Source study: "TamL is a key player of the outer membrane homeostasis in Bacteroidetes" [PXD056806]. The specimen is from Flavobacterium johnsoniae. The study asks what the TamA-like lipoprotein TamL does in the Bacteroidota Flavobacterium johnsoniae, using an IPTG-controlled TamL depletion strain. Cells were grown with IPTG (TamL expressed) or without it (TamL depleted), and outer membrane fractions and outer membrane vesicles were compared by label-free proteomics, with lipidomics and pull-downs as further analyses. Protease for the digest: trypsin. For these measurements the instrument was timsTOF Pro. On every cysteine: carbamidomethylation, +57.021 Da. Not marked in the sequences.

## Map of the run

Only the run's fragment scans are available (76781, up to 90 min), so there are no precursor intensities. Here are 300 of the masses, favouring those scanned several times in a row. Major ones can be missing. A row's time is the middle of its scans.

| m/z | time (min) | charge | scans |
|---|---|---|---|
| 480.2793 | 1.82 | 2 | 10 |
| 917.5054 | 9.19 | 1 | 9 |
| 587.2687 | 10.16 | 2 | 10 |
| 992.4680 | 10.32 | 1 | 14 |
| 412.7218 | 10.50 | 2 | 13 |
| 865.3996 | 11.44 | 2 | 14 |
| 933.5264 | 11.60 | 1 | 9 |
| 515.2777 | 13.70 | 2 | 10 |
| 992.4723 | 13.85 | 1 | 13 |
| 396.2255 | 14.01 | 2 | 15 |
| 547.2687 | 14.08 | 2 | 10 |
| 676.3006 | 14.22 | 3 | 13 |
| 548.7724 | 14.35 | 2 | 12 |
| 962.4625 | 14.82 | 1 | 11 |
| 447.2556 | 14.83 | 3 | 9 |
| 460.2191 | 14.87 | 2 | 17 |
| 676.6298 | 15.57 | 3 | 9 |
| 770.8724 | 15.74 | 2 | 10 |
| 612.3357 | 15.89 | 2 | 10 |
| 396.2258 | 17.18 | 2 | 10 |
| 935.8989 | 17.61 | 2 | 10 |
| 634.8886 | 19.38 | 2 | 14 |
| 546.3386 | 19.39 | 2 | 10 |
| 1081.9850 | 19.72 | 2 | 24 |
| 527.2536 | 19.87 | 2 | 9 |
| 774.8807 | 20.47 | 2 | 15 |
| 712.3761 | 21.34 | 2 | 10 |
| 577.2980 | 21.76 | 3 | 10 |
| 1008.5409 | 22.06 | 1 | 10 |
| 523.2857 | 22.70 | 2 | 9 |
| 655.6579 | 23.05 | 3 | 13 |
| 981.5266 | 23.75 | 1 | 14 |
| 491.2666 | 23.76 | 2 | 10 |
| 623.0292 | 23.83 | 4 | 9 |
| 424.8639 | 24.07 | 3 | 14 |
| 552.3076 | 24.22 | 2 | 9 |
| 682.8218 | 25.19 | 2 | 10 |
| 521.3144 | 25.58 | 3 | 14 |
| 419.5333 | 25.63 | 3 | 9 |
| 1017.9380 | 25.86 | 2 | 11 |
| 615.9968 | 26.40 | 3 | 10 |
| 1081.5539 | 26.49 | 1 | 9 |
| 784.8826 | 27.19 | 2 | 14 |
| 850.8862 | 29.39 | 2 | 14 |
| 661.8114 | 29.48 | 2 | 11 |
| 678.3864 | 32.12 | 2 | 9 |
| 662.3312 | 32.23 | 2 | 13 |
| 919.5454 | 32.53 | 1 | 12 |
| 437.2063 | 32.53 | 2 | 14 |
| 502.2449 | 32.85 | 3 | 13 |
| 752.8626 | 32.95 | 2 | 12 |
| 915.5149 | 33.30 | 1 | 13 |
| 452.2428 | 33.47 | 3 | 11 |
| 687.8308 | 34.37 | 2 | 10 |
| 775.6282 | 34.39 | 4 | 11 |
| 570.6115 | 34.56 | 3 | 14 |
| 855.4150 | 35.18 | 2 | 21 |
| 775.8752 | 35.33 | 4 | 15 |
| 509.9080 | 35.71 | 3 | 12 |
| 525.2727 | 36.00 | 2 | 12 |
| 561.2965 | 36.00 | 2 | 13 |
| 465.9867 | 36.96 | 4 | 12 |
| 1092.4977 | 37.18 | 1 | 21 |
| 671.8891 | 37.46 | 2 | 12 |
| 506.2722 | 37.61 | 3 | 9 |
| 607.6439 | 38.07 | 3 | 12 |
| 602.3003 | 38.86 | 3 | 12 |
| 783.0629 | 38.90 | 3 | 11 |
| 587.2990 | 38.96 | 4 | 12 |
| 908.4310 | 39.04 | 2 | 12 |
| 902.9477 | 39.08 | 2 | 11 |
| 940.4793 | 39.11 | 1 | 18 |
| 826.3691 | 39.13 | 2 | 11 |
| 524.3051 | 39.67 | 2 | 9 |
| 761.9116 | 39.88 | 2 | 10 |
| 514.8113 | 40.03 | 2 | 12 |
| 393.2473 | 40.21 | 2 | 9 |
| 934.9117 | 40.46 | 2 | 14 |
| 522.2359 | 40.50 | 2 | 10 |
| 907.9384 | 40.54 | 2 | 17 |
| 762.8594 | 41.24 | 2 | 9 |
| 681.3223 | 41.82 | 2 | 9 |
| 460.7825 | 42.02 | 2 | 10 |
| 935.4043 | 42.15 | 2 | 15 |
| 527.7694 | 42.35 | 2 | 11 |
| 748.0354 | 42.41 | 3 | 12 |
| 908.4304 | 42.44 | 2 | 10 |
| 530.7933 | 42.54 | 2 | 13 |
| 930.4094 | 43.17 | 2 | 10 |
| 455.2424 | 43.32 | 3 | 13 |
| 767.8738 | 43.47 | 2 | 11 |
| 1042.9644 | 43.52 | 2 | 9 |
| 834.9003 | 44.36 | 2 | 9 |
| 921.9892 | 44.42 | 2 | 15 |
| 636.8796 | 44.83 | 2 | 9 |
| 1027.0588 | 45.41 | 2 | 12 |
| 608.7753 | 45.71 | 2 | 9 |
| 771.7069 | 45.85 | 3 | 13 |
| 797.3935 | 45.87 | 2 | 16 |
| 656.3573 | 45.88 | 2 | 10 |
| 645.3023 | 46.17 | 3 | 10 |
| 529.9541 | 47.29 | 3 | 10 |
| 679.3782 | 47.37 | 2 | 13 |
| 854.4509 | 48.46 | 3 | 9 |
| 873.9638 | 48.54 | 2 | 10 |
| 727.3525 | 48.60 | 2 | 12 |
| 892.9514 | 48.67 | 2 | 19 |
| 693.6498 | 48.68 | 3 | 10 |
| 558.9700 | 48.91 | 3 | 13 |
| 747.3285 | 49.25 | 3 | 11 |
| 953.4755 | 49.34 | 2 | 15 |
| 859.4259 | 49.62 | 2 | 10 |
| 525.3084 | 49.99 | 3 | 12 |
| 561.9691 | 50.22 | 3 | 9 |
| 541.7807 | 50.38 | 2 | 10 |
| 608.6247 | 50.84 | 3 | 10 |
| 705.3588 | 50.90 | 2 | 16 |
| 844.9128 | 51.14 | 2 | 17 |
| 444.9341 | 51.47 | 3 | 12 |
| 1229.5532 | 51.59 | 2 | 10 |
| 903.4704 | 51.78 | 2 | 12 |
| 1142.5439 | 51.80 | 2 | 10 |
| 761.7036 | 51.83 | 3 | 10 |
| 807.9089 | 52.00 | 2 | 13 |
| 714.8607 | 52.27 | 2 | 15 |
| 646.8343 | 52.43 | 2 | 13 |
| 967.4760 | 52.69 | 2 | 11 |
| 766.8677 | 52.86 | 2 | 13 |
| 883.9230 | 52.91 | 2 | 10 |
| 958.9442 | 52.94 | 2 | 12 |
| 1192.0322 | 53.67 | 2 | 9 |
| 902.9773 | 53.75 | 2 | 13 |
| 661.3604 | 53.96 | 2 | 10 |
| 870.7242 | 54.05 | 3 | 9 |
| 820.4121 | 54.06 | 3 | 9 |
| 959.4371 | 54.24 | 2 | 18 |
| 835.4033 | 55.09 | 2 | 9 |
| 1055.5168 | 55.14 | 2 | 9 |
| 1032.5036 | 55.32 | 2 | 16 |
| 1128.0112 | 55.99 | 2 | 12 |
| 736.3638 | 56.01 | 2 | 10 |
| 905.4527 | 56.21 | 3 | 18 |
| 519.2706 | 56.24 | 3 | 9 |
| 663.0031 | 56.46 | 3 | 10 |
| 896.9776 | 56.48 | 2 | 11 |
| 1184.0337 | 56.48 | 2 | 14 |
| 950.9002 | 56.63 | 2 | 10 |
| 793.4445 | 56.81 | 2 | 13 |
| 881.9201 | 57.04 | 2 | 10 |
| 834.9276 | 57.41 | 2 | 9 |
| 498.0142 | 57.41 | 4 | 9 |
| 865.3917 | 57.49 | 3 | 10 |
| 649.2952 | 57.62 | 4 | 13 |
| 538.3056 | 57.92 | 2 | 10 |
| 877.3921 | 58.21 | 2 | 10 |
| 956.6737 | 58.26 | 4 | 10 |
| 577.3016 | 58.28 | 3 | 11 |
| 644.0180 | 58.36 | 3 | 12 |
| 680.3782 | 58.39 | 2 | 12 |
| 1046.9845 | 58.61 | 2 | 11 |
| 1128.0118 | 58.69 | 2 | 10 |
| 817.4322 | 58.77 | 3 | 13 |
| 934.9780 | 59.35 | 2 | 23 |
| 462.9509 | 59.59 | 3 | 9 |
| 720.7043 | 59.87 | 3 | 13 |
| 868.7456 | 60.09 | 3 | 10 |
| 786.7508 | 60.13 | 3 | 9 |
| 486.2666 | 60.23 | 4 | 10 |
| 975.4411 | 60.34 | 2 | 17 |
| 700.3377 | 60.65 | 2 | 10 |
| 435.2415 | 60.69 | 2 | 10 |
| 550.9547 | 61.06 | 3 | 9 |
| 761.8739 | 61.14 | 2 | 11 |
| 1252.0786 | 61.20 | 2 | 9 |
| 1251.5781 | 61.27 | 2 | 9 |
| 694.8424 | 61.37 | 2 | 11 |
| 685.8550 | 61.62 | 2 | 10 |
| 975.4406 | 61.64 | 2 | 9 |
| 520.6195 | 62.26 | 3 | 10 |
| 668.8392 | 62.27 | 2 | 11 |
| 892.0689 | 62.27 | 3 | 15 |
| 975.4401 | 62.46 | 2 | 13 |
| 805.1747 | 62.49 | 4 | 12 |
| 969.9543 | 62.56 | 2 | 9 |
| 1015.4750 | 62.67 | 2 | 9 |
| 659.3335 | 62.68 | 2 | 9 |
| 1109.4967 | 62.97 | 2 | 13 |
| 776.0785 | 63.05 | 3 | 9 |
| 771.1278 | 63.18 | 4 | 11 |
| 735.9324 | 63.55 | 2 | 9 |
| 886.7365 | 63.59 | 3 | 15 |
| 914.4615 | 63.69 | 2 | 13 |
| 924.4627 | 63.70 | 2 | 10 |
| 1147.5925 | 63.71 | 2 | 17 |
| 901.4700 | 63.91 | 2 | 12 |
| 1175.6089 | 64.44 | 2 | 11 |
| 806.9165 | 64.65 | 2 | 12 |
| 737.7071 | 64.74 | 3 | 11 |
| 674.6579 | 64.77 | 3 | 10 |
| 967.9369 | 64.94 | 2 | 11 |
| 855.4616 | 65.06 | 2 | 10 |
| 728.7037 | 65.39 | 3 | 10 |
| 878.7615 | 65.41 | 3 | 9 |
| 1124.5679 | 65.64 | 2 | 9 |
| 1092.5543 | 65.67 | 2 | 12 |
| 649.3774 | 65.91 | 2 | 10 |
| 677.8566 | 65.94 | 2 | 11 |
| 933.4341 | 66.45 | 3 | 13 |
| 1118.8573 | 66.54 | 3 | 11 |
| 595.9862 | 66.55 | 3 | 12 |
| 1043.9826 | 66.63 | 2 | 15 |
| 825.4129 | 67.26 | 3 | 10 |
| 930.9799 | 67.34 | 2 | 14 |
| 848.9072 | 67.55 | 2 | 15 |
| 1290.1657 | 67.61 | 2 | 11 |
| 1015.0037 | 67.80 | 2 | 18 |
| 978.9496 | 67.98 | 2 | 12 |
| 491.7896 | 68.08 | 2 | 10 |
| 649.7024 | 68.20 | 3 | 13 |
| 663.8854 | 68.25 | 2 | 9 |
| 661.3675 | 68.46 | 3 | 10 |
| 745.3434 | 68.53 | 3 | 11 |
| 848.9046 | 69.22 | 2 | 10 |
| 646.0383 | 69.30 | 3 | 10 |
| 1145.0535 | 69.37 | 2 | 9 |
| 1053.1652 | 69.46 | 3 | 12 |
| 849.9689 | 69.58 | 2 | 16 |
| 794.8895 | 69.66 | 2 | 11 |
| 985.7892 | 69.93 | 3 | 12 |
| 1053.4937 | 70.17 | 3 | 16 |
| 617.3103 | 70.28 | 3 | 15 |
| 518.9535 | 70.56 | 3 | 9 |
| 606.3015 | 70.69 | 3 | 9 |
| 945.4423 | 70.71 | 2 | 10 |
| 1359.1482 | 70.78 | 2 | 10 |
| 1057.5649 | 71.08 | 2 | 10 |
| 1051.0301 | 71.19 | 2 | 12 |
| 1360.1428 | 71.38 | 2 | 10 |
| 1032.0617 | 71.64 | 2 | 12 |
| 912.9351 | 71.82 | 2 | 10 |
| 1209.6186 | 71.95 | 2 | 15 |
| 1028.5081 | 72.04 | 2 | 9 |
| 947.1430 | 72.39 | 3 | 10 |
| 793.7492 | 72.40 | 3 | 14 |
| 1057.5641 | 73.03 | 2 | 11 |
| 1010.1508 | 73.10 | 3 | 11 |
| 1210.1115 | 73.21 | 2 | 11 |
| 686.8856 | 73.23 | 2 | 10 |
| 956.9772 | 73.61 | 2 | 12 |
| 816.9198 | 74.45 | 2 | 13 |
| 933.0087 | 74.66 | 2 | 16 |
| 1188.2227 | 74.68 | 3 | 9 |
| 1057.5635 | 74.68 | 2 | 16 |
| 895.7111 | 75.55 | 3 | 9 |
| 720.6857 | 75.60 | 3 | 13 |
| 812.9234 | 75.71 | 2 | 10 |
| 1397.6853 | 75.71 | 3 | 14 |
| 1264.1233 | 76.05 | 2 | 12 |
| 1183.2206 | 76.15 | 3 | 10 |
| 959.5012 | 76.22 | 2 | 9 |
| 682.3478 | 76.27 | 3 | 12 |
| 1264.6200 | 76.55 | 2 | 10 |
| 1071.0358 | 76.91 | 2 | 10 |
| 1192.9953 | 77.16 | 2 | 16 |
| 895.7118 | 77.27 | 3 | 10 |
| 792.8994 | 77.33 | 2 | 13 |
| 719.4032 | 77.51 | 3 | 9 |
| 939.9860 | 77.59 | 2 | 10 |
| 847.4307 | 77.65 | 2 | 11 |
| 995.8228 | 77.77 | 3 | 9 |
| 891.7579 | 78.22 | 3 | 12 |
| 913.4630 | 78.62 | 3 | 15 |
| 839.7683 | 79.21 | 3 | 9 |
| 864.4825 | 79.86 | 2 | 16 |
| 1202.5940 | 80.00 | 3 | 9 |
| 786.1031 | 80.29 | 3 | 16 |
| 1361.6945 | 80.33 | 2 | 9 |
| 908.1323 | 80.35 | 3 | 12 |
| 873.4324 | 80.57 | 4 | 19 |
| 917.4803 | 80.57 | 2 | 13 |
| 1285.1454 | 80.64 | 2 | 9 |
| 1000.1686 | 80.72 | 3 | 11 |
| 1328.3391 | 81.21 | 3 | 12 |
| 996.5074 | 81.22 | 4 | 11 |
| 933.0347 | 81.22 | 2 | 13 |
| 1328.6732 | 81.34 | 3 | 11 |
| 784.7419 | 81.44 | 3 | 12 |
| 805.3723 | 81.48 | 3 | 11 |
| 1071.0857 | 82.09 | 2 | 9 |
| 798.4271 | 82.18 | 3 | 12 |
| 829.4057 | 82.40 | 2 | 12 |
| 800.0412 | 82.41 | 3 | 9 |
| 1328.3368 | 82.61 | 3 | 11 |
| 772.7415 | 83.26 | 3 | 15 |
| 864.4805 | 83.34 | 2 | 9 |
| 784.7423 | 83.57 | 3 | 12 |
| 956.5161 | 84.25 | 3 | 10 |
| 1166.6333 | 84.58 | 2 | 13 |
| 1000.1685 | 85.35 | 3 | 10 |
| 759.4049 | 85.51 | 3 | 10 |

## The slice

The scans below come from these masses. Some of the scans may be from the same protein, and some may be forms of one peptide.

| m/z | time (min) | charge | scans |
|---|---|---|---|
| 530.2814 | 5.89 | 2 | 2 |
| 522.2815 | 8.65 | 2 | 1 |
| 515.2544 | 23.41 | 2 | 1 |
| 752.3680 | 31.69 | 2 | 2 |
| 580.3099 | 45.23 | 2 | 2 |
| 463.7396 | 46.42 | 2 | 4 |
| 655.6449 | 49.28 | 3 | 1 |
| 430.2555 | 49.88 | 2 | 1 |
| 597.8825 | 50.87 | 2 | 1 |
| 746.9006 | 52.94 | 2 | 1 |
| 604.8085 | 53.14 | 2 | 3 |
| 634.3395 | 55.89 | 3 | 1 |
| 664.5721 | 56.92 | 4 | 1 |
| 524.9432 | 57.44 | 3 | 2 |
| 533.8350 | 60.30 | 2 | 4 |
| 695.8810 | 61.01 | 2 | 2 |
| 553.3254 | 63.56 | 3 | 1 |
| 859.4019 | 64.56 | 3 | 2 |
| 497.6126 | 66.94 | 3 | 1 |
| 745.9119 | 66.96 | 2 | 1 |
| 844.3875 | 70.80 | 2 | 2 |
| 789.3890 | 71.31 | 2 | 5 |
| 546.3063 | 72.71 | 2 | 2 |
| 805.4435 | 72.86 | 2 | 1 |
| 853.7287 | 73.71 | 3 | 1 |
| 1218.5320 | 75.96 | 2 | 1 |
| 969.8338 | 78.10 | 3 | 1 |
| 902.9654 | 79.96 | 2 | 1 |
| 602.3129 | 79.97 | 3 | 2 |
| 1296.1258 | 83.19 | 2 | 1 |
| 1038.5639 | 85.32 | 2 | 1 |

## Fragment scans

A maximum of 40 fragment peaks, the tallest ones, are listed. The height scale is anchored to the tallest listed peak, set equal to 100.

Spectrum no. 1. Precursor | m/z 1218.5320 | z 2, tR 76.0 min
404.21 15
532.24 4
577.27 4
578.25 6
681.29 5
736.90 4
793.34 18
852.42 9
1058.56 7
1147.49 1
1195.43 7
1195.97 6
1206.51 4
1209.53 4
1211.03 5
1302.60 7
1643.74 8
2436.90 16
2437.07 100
Assignments: y3 = 404.21; b7 = 793.34; y7 = 852.42; prec-H2O(2+) = 1209.53; y11 = 1302.60; y14 = 1643.74
Likeliest peptide: SESEVFNPDEATFMDFSVEQK
Assignment confidence: 0.60
Alternative assignments: something else (confidence 0.40)

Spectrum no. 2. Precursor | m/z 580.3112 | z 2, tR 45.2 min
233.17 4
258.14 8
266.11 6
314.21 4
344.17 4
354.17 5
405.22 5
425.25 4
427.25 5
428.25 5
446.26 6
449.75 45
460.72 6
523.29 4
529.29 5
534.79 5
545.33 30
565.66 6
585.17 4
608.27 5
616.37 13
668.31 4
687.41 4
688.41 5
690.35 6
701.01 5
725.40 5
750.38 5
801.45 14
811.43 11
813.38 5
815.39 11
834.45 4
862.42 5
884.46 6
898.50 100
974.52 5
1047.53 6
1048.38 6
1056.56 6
Assignments: y2-H2O = 258.14; y4-H2O = 428.25; y4 = 446.26; y9(2+) = 449.75; y10(2+) = 523.29; y5 = 545.33; y6 = 616.37; y7 = 687.41; y8 = 801.45; b9 = 884.46; y9 = 898.50
Likeliest peptide: NFPNAAVGIEK
Assignment confidence: 0.99

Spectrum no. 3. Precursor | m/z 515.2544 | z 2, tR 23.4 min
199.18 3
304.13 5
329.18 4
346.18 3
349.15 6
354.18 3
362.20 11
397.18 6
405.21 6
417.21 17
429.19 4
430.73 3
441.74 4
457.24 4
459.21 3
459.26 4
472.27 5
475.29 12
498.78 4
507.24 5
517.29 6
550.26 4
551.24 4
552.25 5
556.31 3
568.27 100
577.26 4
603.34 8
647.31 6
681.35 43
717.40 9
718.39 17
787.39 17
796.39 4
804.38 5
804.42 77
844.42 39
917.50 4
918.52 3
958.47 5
Assignments: b3 = 349.15; y3 = 405.21; y4-H2O = 550.26; y4-NH3 = 551.24; y4 = 568.27; y5 = 681.35; y6 = 844.42; y7 = 958.47
Likeliest peptide: ANYIYTER
Assignment confidence: 0.99
Further peaks fit a co-eluting peptide: LLSNQLSQK, 2+, precursor 515.80. Ions: y4 = 475.29; b5 = 556.31; y5 = 603.34; y7 = 804.42; y8 = 917.50

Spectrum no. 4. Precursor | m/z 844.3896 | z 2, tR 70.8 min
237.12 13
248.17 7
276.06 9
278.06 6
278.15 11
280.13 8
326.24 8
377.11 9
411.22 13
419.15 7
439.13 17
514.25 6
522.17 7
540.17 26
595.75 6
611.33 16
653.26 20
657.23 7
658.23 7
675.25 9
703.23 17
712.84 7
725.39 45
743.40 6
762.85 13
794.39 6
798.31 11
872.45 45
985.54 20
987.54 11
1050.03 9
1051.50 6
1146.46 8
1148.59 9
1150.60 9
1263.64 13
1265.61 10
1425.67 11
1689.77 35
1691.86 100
Assignments: a2 = 237.12; int CD = 276.06; int TCD = 377.11; y3 = 411.22; int CDY = 439.13; b4-H2O = 522.17; b4 = 540.17; y5 = 611.33; b5 = 703.23; y6 = 725.39; y12(2+) = 762.85; b6-H2O = 798.31; y7 = 872.45; y8 = 985.54; b9-H2O = 1146.46; y9 = 1148.59; y10 = 1263.64
Likeliest peptide: YTCDYLFNSIYTK
Assignment confidence: 0.99

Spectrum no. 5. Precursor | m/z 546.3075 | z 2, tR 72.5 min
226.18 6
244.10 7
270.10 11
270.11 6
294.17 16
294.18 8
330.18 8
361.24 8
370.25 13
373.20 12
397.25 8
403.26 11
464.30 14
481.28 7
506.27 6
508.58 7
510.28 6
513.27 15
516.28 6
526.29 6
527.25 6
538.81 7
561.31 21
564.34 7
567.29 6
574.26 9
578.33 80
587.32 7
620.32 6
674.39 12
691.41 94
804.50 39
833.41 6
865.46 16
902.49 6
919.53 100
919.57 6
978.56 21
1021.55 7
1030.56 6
Assignments: b3-H2O = 270.11; y2 = 294.18; y5-NH3 = 561.31; y5 = 578.33; y6-NH3 = 674.39; y6 = 691.41; y7 = 804.50; y8-NH3 = 902.49; y8 = 919.53
Likeliest peptide: ATDLINGLFK
Assignment confidence: 0.99

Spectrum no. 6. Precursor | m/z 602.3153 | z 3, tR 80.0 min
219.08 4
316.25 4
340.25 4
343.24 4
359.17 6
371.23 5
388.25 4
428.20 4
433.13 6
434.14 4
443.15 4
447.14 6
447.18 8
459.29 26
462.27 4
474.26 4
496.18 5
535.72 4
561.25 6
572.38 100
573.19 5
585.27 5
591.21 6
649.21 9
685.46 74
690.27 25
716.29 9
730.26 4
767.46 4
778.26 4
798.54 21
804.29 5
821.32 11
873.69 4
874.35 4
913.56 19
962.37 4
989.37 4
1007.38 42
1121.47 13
Assignments: y6(2+) = 343.24; b3 = 359.17; y3-NH3 = 371.23; y3 = 388.25; b4-H2O = 428.20; y4 = 459.29; y5 = 572.38; y6 = 685.46; b6 = 690.27; y7 = 798.54; b7-NH3 = 804.29; b7 = 821.32; b8-H2O = 874.35; y8 = 913.56; b9-H2O = 989.37; b9 = 1007.38
Likeliest peptide: VMQSEDMADLIIAQLK
Assignment confidence: 0.99

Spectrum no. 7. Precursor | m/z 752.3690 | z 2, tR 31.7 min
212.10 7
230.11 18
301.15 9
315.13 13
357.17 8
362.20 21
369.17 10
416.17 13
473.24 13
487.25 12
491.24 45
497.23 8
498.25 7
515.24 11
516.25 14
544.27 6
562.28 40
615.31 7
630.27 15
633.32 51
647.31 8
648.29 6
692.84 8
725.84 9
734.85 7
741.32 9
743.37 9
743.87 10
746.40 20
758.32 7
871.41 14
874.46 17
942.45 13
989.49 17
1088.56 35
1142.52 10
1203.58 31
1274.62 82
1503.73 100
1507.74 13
Assignments: b2-H2O = 212.10; b2 = 230.11; b3 = 301.15; int QAD = 315.13; int DQL = 357.17; y3 = 362.20; b4 = 416.17; y4-H2O = 473.24; a5 = 487.25; y4 = 491.24; b5-H2O = 497.23; b5 = 515.24; y5-H2O = 544.27; y5 = 562.28; y6-H2O = 615.31; b6 = 630.27; y6 = 633.32; y13-H2O(2+) = 692.84; b7-NH3 = 741.32; prec-H2O(2+) = 743.37; prec-NH3(2+) = 743.87; y7 = 746.40; b7 = 758.32; b8 = 871.41; y8 = 874.46; b9 = 942.45; y9 = 989.49; y10 = 1088.56; b11 = 1142.52; y11 = 1203.58; y12 = 1274.62; prec = 1503.73
Likeliest peptide: TQADVDQLAAETNK
Assignment confidence: 0.99

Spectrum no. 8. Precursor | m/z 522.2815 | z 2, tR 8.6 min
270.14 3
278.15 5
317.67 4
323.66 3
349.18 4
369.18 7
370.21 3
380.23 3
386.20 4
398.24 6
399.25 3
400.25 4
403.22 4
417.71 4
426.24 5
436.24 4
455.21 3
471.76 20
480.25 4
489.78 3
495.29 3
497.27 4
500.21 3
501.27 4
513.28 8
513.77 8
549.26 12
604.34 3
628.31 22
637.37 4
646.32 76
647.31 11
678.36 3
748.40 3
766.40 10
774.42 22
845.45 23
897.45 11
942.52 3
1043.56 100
Assignments: b3 = 270.14; y2 = 278.15; y6(2+) = 323.66; int PAEA = 369.18; b4-H2O = 380.23; b4 = 398.24; int KPAE = 426.24; y9(2+) = 471.76; b5 = 495.29; int PAEAM = 500.21; prec-H2O(2+) = 513.28; prec-NH3(2+) = 513.77; y5 = 549.26; y6-H2O = 628.31; y6 = 646.32; b7-NH3 = 678.36; b8-H2O = 748.40; b8 = 766.40; y7 = 774.42; y8 = 845.45; b9 = 897.45; y9 = 942.52; prec = 1043.56
Likeliest peptide: TPAKPAEAMK
Assignment confidence: 0.99

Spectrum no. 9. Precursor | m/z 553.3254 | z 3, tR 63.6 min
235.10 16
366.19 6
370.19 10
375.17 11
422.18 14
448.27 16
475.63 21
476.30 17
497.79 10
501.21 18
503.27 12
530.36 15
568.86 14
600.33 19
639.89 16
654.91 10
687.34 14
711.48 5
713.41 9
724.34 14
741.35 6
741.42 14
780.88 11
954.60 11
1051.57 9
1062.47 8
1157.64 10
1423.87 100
Assignments: int KMD = 375.17; int KMDK = 503.27; y12-H2O(2+) = 654.91; y7 = 711.48; int PIKMDK = 713.41; y9 = 954.60; b10 = 1157.64; y13 = 1423.87
Likeliest peptide: AYPIKMDKPLAGILK
Assignment confidence: 0.90

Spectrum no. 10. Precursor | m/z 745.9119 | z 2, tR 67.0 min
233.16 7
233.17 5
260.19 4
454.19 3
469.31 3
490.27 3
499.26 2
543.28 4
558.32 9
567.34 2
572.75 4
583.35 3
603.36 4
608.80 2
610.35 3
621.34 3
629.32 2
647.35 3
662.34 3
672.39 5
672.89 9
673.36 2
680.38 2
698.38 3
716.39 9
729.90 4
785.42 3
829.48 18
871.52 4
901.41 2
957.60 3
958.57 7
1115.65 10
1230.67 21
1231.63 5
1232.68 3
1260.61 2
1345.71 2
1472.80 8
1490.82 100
Assignments: a2 = 233.17; y2 = 260.19; int KLNL = 469.31; y10(2+) = 558.32; b6 = 662.34; y12(2+) = 672.39; y6-H2O = 698.38; y6 = 716.39; y7 = 829.48; y10 = 1115.65; y11 = 1230.67; b11 = 1231.63; prec = 1490.82
Likeliest peptide: FLDASKLNLNDLK
Assignment confidence: 0.99

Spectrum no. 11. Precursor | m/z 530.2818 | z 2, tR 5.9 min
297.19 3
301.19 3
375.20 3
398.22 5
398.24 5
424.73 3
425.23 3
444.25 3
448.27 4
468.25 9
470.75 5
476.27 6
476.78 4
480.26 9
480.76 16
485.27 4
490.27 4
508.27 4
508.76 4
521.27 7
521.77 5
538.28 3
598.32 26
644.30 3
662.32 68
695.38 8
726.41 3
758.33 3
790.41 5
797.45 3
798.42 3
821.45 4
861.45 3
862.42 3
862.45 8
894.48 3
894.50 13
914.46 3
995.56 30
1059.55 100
Compared with scan 8, this peptide measures about 16.00 Da heavier. Recurring here: that scan's b4. Shifted by that mass: scan 8's y6 to 662.32, y7 to 790.41, y8 to 861.45.
Assignments: int PAK = 297.19; y3-CH4SO = 301.19; b8-NH3(2+) = 375.20; b4 = 398.24; y9-H2O(2+) = 470.75; prec-H2O(2+) = 521.27; prec-NH3(2+) = 521.77; y6-CH4SO = 598.32; y6-H2O = 644.30; y6 = 662.32; b7 = 695.38; y7-CH4SO = 726.41; y7 = 790.41; y8-CH4SO = 797.45; y8 = 861.45; prec = 1059.55
Likeliest peptide: TPAKPAEAM[+15.9949]K
Assignment confidence: 0.90

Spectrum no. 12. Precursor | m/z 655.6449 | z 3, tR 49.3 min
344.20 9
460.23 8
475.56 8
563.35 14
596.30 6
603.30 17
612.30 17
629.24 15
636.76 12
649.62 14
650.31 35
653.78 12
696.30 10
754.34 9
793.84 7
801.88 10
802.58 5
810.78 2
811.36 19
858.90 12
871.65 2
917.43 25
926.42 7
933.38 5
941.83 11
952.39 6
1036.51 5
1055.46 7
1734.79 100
Assignments: b3 = 344.20; y5 = 596.30; y12(2+) = 653.78; y15(2+) = 811.36; y16-H2O(2+) = 858.90; y17(2+) = 917.43; y9 = 926.42; y10 = 1055.46; y16 = 1734.79
Likeliest peptide: MVIDSLNHEGTGDFTNSK
Assignment confidence: 0.90

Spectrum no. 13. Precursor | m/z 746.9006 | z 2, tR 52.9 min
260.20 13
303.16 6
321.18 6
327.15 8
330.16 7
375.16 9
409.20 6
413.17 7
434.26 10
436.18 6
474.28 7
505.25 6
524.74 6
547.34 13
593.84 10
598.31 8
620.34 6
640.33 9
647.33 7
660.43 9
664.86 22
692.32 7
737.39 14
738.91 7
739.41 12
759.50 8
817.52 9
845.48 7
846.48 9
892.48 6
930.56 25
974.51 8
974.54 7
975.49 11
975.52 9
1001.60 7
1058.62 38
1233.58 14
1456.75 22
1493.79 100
Assignments: -
Likeliest peptide: no peptide assigned

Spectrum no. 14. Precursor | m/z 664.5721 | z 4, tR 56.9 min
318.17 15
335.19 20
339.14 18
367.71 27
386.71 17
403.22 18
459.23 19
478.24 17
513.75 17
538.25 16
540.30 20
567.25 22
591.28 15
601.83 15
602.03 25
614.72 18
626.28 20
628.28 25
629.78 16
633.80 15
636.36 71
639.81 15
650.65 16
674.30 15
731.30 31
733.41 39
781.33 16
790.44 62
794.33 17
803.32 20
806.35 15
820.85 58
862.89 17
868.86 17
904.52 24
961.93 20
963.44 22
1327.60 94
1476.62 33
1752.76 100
Assignments: y3 = 335.19; b3 = 339.14; y8-H2O(2+) = 386.71; int STIT = 403.22; b5 = 567.25; y6 = 636.36; y7 = 733.41; y8 = 790.44; b17(2+) = 961.93; b13 = 1476.62; b15 = 1752.76
Likeliest peptide: SNHLDYYSNSGHTYLLGPSTITSK
Assignment confidence: 0.90

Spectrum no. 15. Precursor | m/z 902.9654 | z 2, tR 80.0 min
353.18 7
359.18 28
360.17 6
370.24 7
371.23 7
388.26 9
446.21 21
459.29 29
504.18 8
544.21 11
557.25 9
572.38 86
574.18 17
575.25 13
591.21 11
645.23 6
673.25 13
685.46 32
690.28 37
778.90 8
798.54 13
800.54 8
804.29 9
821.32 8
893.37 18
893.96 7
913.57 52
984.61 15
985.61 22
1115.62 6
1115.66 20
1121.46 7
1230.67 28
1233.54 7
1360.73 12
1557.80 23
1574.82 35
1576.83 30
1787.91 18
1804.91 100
The same neutral mass as scan 6, at another charge and at about the same time. The peaks in common include scan 6's b6, b7, y3, y4, y5, y6, y7 and y8.
Assignments: b3 = 359.18; y3-H2O = 370.24; y3-NH3 = 371.23; y3 = 388.26; b4 = 446.21; y4 = 459.29; b5-H2O = 557.25; y5 = 572.38; b5 = 575.25; b6-NH3 = 673.25; y6 = 685.46; b6 = 690.28; y14-H2O(2+) = 778.90; y7 = 798.54; b7-NH3 = 804.29; b7 = 821.32; prec-H2O(2+) = 893.96; y8 = 913.57; y9 = 984.61; y10 = 1115.66; y11 = 1230.67; b11 = 1233.54; y14 = 1574.82; prec = 1804.91
Likeliest peptide: VMQSEDMADLIIAQLK
Assignment confidence: 0.99

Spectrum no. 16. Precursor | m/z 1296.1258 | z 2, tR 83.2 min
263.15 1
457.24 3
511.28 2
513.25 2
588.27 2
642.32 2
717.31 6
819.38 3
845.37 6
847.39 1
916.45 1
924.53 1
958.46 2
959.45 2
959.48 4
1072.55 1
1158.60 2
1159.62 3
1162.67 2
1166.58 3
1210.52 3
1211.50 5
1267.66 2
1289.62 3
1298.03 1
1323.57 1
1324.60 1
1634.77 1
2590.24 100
Assignments: -
Likeliest peptide: unassigned

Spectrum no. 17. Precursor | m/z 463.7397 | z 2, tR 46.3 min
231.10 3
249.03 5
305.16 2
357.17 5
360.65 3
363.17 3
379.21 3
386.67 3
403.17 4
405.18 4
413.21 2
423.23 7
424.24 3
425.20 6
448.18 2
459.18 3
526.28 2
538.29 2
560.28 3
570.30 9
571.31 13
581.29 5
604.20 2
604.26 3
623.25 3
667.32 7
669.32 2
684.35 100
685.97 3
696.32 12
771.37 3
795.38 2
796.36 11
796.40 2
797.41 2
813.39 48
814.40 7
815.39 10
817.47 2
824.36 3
Assignments: y2-NH3 = 305.16; b3 = 357.17; int NFT = 363.17; y3 = 423.23; y4 = 570.30; y5-NH3 = 667.32; y5 = 684.35; y6-H2O = 795.38; y6-NH3 = 796.36; y6 = 813.39
Likeliest peptide: IENFTFR
Assignment confidence: 0.99

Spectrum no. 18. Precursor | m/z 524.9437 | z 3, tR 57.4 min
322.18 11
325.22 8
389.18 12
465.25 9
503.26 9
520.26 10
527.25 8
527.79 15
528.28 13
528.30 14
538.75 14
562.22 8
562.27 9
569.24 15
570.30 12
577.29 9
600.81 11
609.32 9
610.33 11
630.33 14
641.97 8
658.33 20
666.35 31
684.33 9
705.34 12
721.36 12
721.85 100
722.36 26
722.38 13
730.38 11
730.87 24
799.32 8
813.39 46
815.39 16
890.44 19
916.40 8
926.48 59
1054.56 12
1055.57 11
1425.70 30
Compared with scan 17, this peptide measures about 646.34 Da heavier. Shared peaks include that scan's y4, y5 and y6.
Assignments: y8(2+) = 527.79; y4 = 570.30; y9-NH3(2+) = 600.81; y9(2+) = 609.32; b5-NH3 = 630.33; y10(2+) = 666.35; y5 = 684.33; y11-H2O(2+) = 721.36; y11-NH3(2+) = 721.85; y11(2+) = 730.38; y6 = 813.39; y7 = 926.48; y8 = 1054.56
Likeliest peptide: IQNYKIENFTFR
Assignment confidence: 0.99

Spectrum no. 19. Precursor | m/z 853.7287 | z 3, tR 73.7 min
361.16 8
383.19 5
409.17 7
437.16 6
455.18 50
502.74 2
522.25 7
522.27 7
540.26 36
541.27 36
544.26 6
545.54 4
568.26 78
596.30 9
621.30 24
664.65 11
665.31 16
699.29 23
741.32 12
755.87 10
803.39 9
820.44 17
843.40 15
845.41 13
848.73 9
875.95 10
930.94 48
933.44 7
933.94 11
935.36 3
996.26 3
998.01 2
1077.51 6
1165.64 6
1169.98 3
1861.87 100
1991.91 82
Assignments: b4-H2O = 437.16; b4 = 455.18; y8(2+) = 502.74; a5 = 540.26; b5 = 568.26; b6 = 699.29; y16(2+) = 930.94; y17 = 1991.91
Likeliest peptide: [-17.0265]-QLDDIMPANVNTEMSNHYNITR
Assignment confidence: 0.60
Alternative assignments: something else (confidence 0.40)

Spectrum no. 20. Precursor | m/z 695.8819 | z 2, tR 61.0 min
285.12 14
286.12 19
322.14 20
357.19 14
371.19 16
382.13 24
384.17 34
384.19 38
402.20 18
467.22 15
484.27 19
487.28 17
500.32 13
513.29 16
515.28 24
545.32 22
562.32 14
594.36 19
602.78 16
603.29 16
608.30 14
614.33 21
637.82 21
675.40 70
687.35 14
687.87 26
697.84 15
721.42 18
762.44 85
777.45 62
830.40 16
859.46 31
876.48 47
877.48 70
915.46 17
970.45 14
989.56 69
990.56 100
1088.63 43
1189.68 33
Assignments: b3-H2O = 285.12; b4-H2O = 384.19; b4 = 402.20; b5 = 515.28; y5 = 562.32; y6 = 675.40; y7 = 762.44; y8-NH3 = 859.46; y8 = 876.48; y9 = 989.56; y10 = 1088.63; y11 = 1189.68
Likeliest peptide: NSTVLNSLTSNIK
Assignment confidence: 0.50
Alternative assignments: NSTVLNSLTSNLK (confidence 0.50)
I/L variants: identical fragment masses.

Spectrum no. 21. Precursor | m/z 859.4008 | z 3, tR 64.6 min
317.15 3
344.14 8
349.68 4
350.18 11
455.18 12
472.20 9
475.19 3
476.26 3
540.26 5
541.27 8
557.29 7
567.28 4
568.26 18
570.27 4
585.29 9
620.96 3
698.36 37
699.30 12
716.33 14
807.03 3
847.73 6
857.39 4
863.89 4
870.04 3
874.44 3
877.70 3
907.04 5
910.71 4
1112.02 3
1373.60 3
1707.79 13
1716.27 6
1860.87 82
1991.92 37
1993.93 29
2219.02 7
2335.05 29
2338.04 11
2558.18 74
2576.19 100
Assignments: b4-NH3 = 455.18; b4 = 472.20; int DDIM = 475.19; a5 = 557.29; b5-H2O = 567.28; y9(2+) = 568.26; b5 = 585.29; b6-NH3 = 699.30; b6 = 716.33; y16 = 1860.87; y17 = 1991.92; y20 = 2335.05; prec = 2576.19
Likeliest peptide: QLDDIMPANVNTEMSNHYNITR
Assignment confidence: 0.60
Alternative assignments: something else (confidence 0.40)

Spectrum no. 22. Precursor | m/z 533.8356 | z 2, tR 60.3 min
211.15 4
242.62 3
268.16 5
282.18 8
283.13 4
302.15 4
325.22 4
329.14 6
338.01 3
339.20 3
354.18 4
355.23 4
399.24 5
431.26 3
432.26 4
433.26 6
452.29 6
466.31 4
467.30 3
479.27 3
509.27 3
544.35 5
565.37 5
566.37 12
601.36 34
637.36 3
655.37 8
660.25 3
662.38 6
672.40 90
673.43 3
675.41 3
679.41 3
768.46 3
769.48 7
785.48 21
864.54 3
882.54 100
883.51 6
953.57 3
Assignments: b3 = 282.18; int PIAG = 339.20; int IAGI = 355.23; y4 = 431.26; y9-NH3(2+) = 433.26; y5 = 544.35; y6 = 601.36; y7-NH3 = 655.37; y7 = 672.40; y8-NH3 = 768.46; y8 = 785.48; y9 = 882.54; y10 = 953.57
Likeliest peptide: IAPIAGIINGK
Assignment confidence: 0.99

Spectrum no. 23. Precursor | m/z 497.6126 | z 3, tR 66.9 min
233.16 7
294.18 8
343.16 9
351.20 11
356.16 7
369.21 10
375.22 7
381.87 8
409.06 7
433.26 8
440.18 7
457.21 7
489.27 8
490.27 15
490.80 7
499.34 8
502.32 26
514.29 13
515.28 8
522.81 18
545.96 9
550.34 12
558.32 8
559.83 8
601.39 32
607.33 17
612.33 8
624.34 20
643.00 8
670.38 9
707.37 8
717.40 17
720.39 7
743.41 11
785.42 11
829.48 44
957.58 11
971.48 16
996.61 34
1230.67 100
Same neutral mass as scan 10, at another charge and at about the same time. Shared peaks include that scan's y7, y10(2+) and y11.
Assignments: a2 = 233.16; int LND = 343.16; y3 = 375.22; int NLND = 457.21; y4 = 489.27; y9-NH3(2+) = 514.29; y9(2+) = 522.81; y10(2+) = 558.32; y11-NH3(2+) = 607.33; y7 = 829.48; y8 = 957.58; y11 = 1230.67
Likeliest peptide: FLDASKLNLNDLK
Assignment confidence: 0.99

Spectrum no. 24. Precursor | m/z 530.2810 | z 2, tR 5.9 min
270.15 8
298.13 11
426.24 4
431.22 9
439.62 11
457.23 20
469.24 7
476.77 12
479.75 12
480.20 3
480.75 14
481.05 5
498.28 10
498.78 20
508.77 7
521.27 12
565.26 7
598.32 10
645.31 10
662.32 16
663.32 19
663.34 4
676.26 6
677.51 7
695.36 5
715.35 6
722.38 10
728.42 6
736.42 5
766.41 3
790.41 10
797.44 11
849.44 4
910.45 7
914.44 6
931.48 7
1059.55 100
The same precursor as scan 11 and at about the same time. The peaks in common include that scan's b7, y6 and y7.
Assignments: b3 = 270.15; int KPAE = 426.24; y8(2+) = 431.22; b9(2+) = 457.23; y9(2+) = 479.75; prec-CH4SO(2+) = 498.28; prec-H2O(2+) = 521.27; y5 = 565.26; y6 = 662.32; b7 = 695.36; b8 = 766.41; y7 = 790.41; prec = 1059.55
Likeliest peptide: TPAKPAEAM[+15.9949]K
Assignment confidence: 0.99

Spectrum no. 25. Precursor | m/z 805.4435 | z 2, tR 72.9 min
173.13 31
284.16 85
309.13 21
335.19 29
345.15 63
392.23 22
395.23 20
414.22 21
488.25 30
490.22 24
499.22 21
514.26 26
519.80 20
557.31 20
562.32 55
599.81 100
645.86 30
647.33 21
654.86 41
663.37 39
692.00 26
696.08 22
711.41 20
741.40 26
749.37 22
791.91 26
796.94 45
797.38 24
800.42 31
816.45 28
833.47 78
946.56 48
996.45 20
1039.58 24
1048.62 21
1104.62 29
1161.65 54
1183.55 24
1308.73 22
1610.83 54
Assignments: b3-H2O = 284.16; y3 = 335.19; b5-H2O = 488.25; y6 = 562.32; y14-H2O(2+) = 645.86; y14(2+) = 654.86; y7 = 663.37; y15(2+) = 711.41; prec-NH3(2+) = 796.94; y9-NH3 = 816.45; y9 = 833.47; y10 = 946.56; y12 = 1104.62; y13 = 1161.65; y14 = 1308.73
Likeliest peptide: TSIFGGTIGLTGAVSTK
Assignment confidence: 0.99

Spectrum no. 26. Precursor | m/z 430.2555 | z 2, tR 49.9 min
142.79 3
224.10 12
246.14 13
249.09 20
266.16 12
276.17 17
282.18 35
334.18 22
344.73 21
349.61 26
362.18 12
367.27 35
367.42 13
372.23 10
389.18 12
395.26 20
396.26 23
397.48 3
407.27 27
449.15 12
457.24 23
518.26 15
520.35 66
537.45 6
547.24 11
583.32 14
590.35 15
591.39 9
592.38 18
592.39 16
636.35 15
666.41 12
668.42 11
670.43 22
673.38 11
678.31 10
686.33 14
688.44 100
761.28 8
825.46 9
Assignments: y2-H2O = 276.17; y6(2+) = 344.73; y3 = 407.27; y4 = 520.35; y5 = 591.39; y6 = 688.44
Likeliest peptide: GNPALIFK
Assignment confidence: 0.99

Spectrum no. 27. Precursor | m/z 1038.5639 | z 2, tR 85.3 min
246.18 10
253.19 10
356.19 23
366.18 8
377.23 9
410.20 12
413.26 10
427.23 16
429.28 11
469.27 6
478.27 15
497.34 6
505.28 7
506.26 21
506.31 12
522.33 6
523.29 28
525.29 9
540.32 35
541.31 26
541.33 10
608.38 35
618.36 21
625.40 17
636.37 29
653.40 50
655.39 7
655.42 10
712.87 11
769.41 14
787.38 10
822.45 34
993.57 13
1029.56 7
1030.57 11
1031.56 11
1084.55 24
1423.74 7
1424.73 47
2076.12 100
Assignments: y2 = 246.18; int INQ = 356.19; y3 = 377.23; y4 = 505.28; b5-NH3 = 523.29; b5 = 540.32; y5 = 618.36; b6-NH3 = 636.37; b6 = 653.40; y7 = 822.45; prec-H2O(2+) = 1029.56; y9 = 1084.55; y12 = 1423.74; prec = 2076.12
Likeliest peptide: ALINQLPLEFDGFIQMVK
Assignment confidence: 0.90

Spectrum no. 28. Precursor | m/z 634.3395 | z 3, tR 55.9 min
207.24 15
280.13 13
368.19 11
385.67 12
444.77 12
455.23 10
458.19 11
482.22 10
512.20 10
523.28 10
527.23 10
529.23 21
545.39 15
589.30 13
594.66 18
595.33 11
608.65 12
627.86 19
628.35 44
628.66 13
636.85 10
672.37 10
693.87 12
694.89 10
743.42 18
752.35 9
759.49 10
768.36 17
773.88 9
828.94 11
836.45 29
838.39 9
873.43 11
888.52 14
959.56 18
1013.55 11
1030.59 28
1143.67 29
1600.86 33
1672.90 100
Compared with scan 7, this peptide measures about 397.27 Da heavier. Shifted by that mass: scan 7's y3 to 759.49 (y7 here), y4 to 888.52 (y8 here), y5 to 959.56 (y9 here), y6 to 1030.59 (y10 here), y7 to 1143.67 (y11 here).
Assignments: y8(2+) = 444.77; int DVDQ = 458.19; y12-NH3(2+) = 627.86; prec-NH3(3+) = 628.66; y13(2+) = 693.87; y14(2+) = 743.42; y7 = 759.49; y16(2+) = 836.45; y8 = 888.52; y9 = 959.56; y10-NH3 = 1013.55; y10 = 1030.59; y11 = 1143.67; y15 = 1600.86
Likeliest peptide: TQADVDQLAAETNKLGVK
Assignment confidence: 0.99

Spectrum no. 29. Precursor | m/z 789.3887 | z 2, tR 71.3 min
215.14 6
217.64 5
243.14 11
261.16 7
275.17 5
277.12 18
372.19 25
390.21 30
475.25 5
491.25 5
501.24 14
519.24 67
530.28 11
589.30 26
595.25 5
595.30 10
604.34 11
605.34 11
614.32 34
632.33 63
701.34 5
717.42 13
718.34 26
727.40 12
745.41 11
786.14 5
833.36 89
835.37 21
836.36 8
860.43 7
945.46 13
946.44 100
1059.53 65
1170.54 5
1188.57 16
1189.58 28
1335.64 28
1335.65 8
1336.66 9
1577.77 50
Assignments: -
Likeliest peptide: unassigned

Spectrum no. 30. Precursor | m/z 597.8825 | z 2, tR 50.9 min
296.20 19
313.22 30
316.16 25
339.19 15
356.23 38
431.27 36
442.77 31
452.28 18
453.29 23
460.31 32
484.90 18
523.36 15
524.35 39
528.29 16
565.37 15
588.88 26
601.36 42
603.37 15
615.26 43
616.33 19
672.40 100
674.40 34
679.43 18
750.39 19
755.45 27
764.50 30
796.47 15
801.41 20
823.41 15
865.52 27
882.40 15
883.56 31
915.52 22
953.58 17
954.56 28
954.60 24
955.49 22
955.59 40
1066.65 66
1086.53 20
Relative to scan 22, this peptide measures about 128.09 Da heavier. Shared peaks include scan 22's y6, y7 and y10.
Assignments: b3-NH3 = 296.20; b3 = 313.22; b5 = 523.36; int PIAGII = 565.37; y6 = 601.36; y7 = 672.40; b8 = 764.50; y9-NH3 = 865.52; y10 = 953.58; y11 = 1066.65
Likeliest peptide: KIAPIAGIINGK
Assignment confidence: 0.99

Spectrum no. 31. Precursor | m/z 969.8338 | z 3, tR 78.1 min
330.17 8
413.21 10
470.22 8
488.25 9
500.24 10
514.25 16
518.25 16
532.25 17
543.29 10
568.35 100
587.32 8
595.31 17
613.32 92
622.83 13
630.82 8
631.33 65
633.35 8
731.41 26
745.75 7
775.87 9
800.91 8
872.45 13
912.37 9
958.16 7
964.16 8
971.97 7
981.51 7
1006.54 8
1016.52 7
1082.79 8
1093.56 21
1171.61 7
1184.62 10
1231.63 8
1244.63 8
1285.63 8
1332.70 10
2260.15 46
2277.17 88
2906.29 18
Assignments: b3 = 330.17; b4-H2O = 413.21; int YPNL = 488.25; b5-H2O = 514.25; b5 = 532.25; int PAFNI = 543.29; y5 = 568.35; b6-H2O = 613.32; y11-H2O(2+) = 630.82; b6 = 631.33; y6 = 731.41; y14(2+) = 775.87; prec-NH3(3+) = 964.16; y18(2+) = 981.51; y8 = 1006.54; y9 = 1093.56; b12 = 1244.63; y21-NH3 = 2260.15; y21 = 2277.17
Likeliest peptide: LTDTTVPAFNIAIASNNASFQYPNLPK
Assignment confidence: 0.90

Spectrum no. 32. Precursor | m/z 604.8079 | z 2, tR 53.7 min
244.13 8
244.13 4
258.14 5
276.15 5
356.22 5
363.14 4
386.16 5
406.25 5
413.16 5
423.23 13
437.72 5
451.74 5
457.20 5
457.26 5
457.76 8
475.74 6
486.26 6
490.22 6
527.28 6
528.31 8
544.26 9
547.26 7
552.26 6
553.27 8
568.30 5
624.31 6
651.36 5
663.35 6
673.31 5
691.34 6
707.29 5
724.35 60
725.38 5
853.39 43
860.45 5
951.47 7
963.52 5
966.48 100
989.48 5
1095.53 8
Assignments: y2-H2O = 258.14; y2 = 276.15; b3 = 356.22; y3 = 423.23; y4 = 552.26; b5-H2O = 568.30; y6 = 724.35; y7 = 853.39; y8 = 966.48; y9 = 1095.53
Likeliest peptide: LELETAEFEK
Assignment confidence: 0.99

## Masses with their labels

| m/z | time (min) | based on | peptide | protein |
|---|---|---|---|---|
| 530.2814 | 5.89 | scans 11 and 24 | TPAKPAEAM[+15.9949]K | AsmA-like C-terminal region (A0A1M5G061) |
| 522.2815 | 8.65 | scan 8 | TPAKPAEAMK | AsmA-like C-terminal region (A0A1M5G061) |
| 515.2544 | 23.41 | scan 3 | ANYIYTER | OstA-like protein (A0A1M7BB71) |
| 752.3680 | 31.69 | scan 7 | TQADVDQLAAETNK | Short-chain dehydrogenase/reductase SDR (A5F9T3) |
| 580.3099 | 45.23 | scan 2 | NFPNAAVGIEK | AsmA-like C-terminal region (A0A1M5G061) |
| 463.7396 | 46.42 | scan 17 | IENFTFR | AsmA-like C-terminal region (A0A1M5G061) |
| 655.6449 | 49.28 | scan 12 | MVIDSLNHEGTGDFTNSK | AsmA-like C-terminal region (A0A1M5G061) |
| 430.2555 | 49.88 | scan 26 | GNPALIFK | Lycopene beta and epsilon cyclase (A5FLG7) |
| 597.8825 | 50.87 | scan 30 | KIAPIAGIINGK | AsmA-like C-terminal region (A0A1M5G061) |
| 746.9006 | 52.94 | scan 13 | not assigned | - |
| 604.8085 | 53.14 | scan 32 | LELETAEFEK | Short-chain dehydrogenase/reductase SDR (A5F9T3) |
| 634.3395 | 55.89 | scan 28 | TQADVDQLAAETNKLGVK | Short-chain dehydrogenase/reductase SDR (A5F9T3) |
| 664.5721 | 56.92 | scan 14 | SNHLDYYSNSGHTYLLGPSTITSK | OstA-like protein (A0A1M7BB71) |
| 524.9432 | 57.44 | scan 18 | IQNYKIENFTFR | AsmA-like C-terminal region (A0A1M5G061) |
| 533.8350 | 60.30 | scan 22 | IAPIAGIINGK | AsmA-like C-terminal region (A0A1M5G061) |
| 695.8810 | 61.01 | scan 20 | NSTVLNSLTSNIK (I or L uncertain) | AsmA-like C-terminal region (A0A1M5G061) |
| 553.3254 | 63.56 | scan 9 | AYPIKMDKPLAGILK | AsmA-like C-terminal region (A0A1M5G061) |
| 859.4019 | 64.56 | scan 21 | QLDDIMPANVNTEMSNHYNITR (uncertain) | Alanine dehydrogenase (A0A1M5JRC5), if the peptide is right |
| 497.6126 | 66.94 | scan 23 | FLDASKLNLNDLK | AsmA-like C-terminal region (A0A1M5G061) |
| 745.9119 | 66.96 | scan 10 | FLDASKLNLNDLK | AsmA-like C-terminal region (A0A1M5G061) |
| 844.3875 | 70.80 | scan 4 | YTCDYLFNSIYTK | Lycopene beta and epsilon cyclase (A5FLG7) |
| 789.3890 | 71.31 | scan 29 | not assigned | - |
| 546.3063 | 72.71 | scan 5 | ATDLINGLFK | AsmA-like C-terminal region (A0A1M5G061) |
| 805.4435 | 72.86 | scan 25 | TSIFGGTIGLTGAVSTK | AsmA-like C-terminal region (A0A1M5G061) |
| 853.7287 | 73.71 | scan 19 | [-17.0265]-QLDDIMPANVNTEMSNHYNITR (uncertain) | Alanine dehydrogenase (A0A1M5JRC5), if the peptide is right |
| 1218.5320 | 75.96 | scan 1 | SESEVFNPDEATFMDFSVEQK (uncertain) | Lycopene beta and epsilon cyclase (A5FLG7), if the peptide is right |
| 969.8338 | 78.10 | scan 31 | LTDTTVPAFNIAIASNNASFQYPNLPK | AsmA-like C-terminal region (A0A1M5G061) |
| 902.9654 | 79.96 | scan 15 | VMQSEDMADLIIAQLK | Short-chain dehydrogenase/reductase SDR (A5F9T3) |
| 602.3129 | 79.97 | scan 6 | VMQSEDMADLIIAQLK | Short-chain dehydrogenase/reductase SDR (A5F9T3) |
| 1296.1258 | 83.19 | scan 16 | not assigned | - |
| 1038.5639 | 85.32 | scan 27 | ALINQLPLEFDGFIQMVK | AsmA-like C-terminal region (A0A1M5G061) |

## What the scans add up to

- Scans 2, 5, 8, 9, 10, 11, 12, 17, 18, 20, 22, 23, 24, 25, 27, 30 and 31: 14 peptides of AsmA-like C-terminal region (SAMN05444388_101196, A0A1M5G061). These scans cover residues 59-69, 154-165, 175-192, 240-257, 307-333, 401-415, 532-541, 585-601, 630-641, 681-706 and 855-864 of its 867 residues.
- Scans 3 and 14: 2 peptides of OstA-like protein (SAMN05444388_105340, A0A1M7BB71). These scans cover residues 187-218 of its 559 residues.
- Scans 4 and 26: 2 peptides of Lycopene beta and epsilon cyclase (Fjoh_0926, A5FLG7). These scans cover residues 140-152 and 349-356 of its 389 residues. Scan 1 may belong here too.
- Scans 6, 7, 15, 28 and 32: 4 peptides of Short-chain dehydrogenase/reductase SDR (Fjoh_5037, A5F9T3). These scans cover residues 39-56, 100-109 and 206-221 of its 238 residues.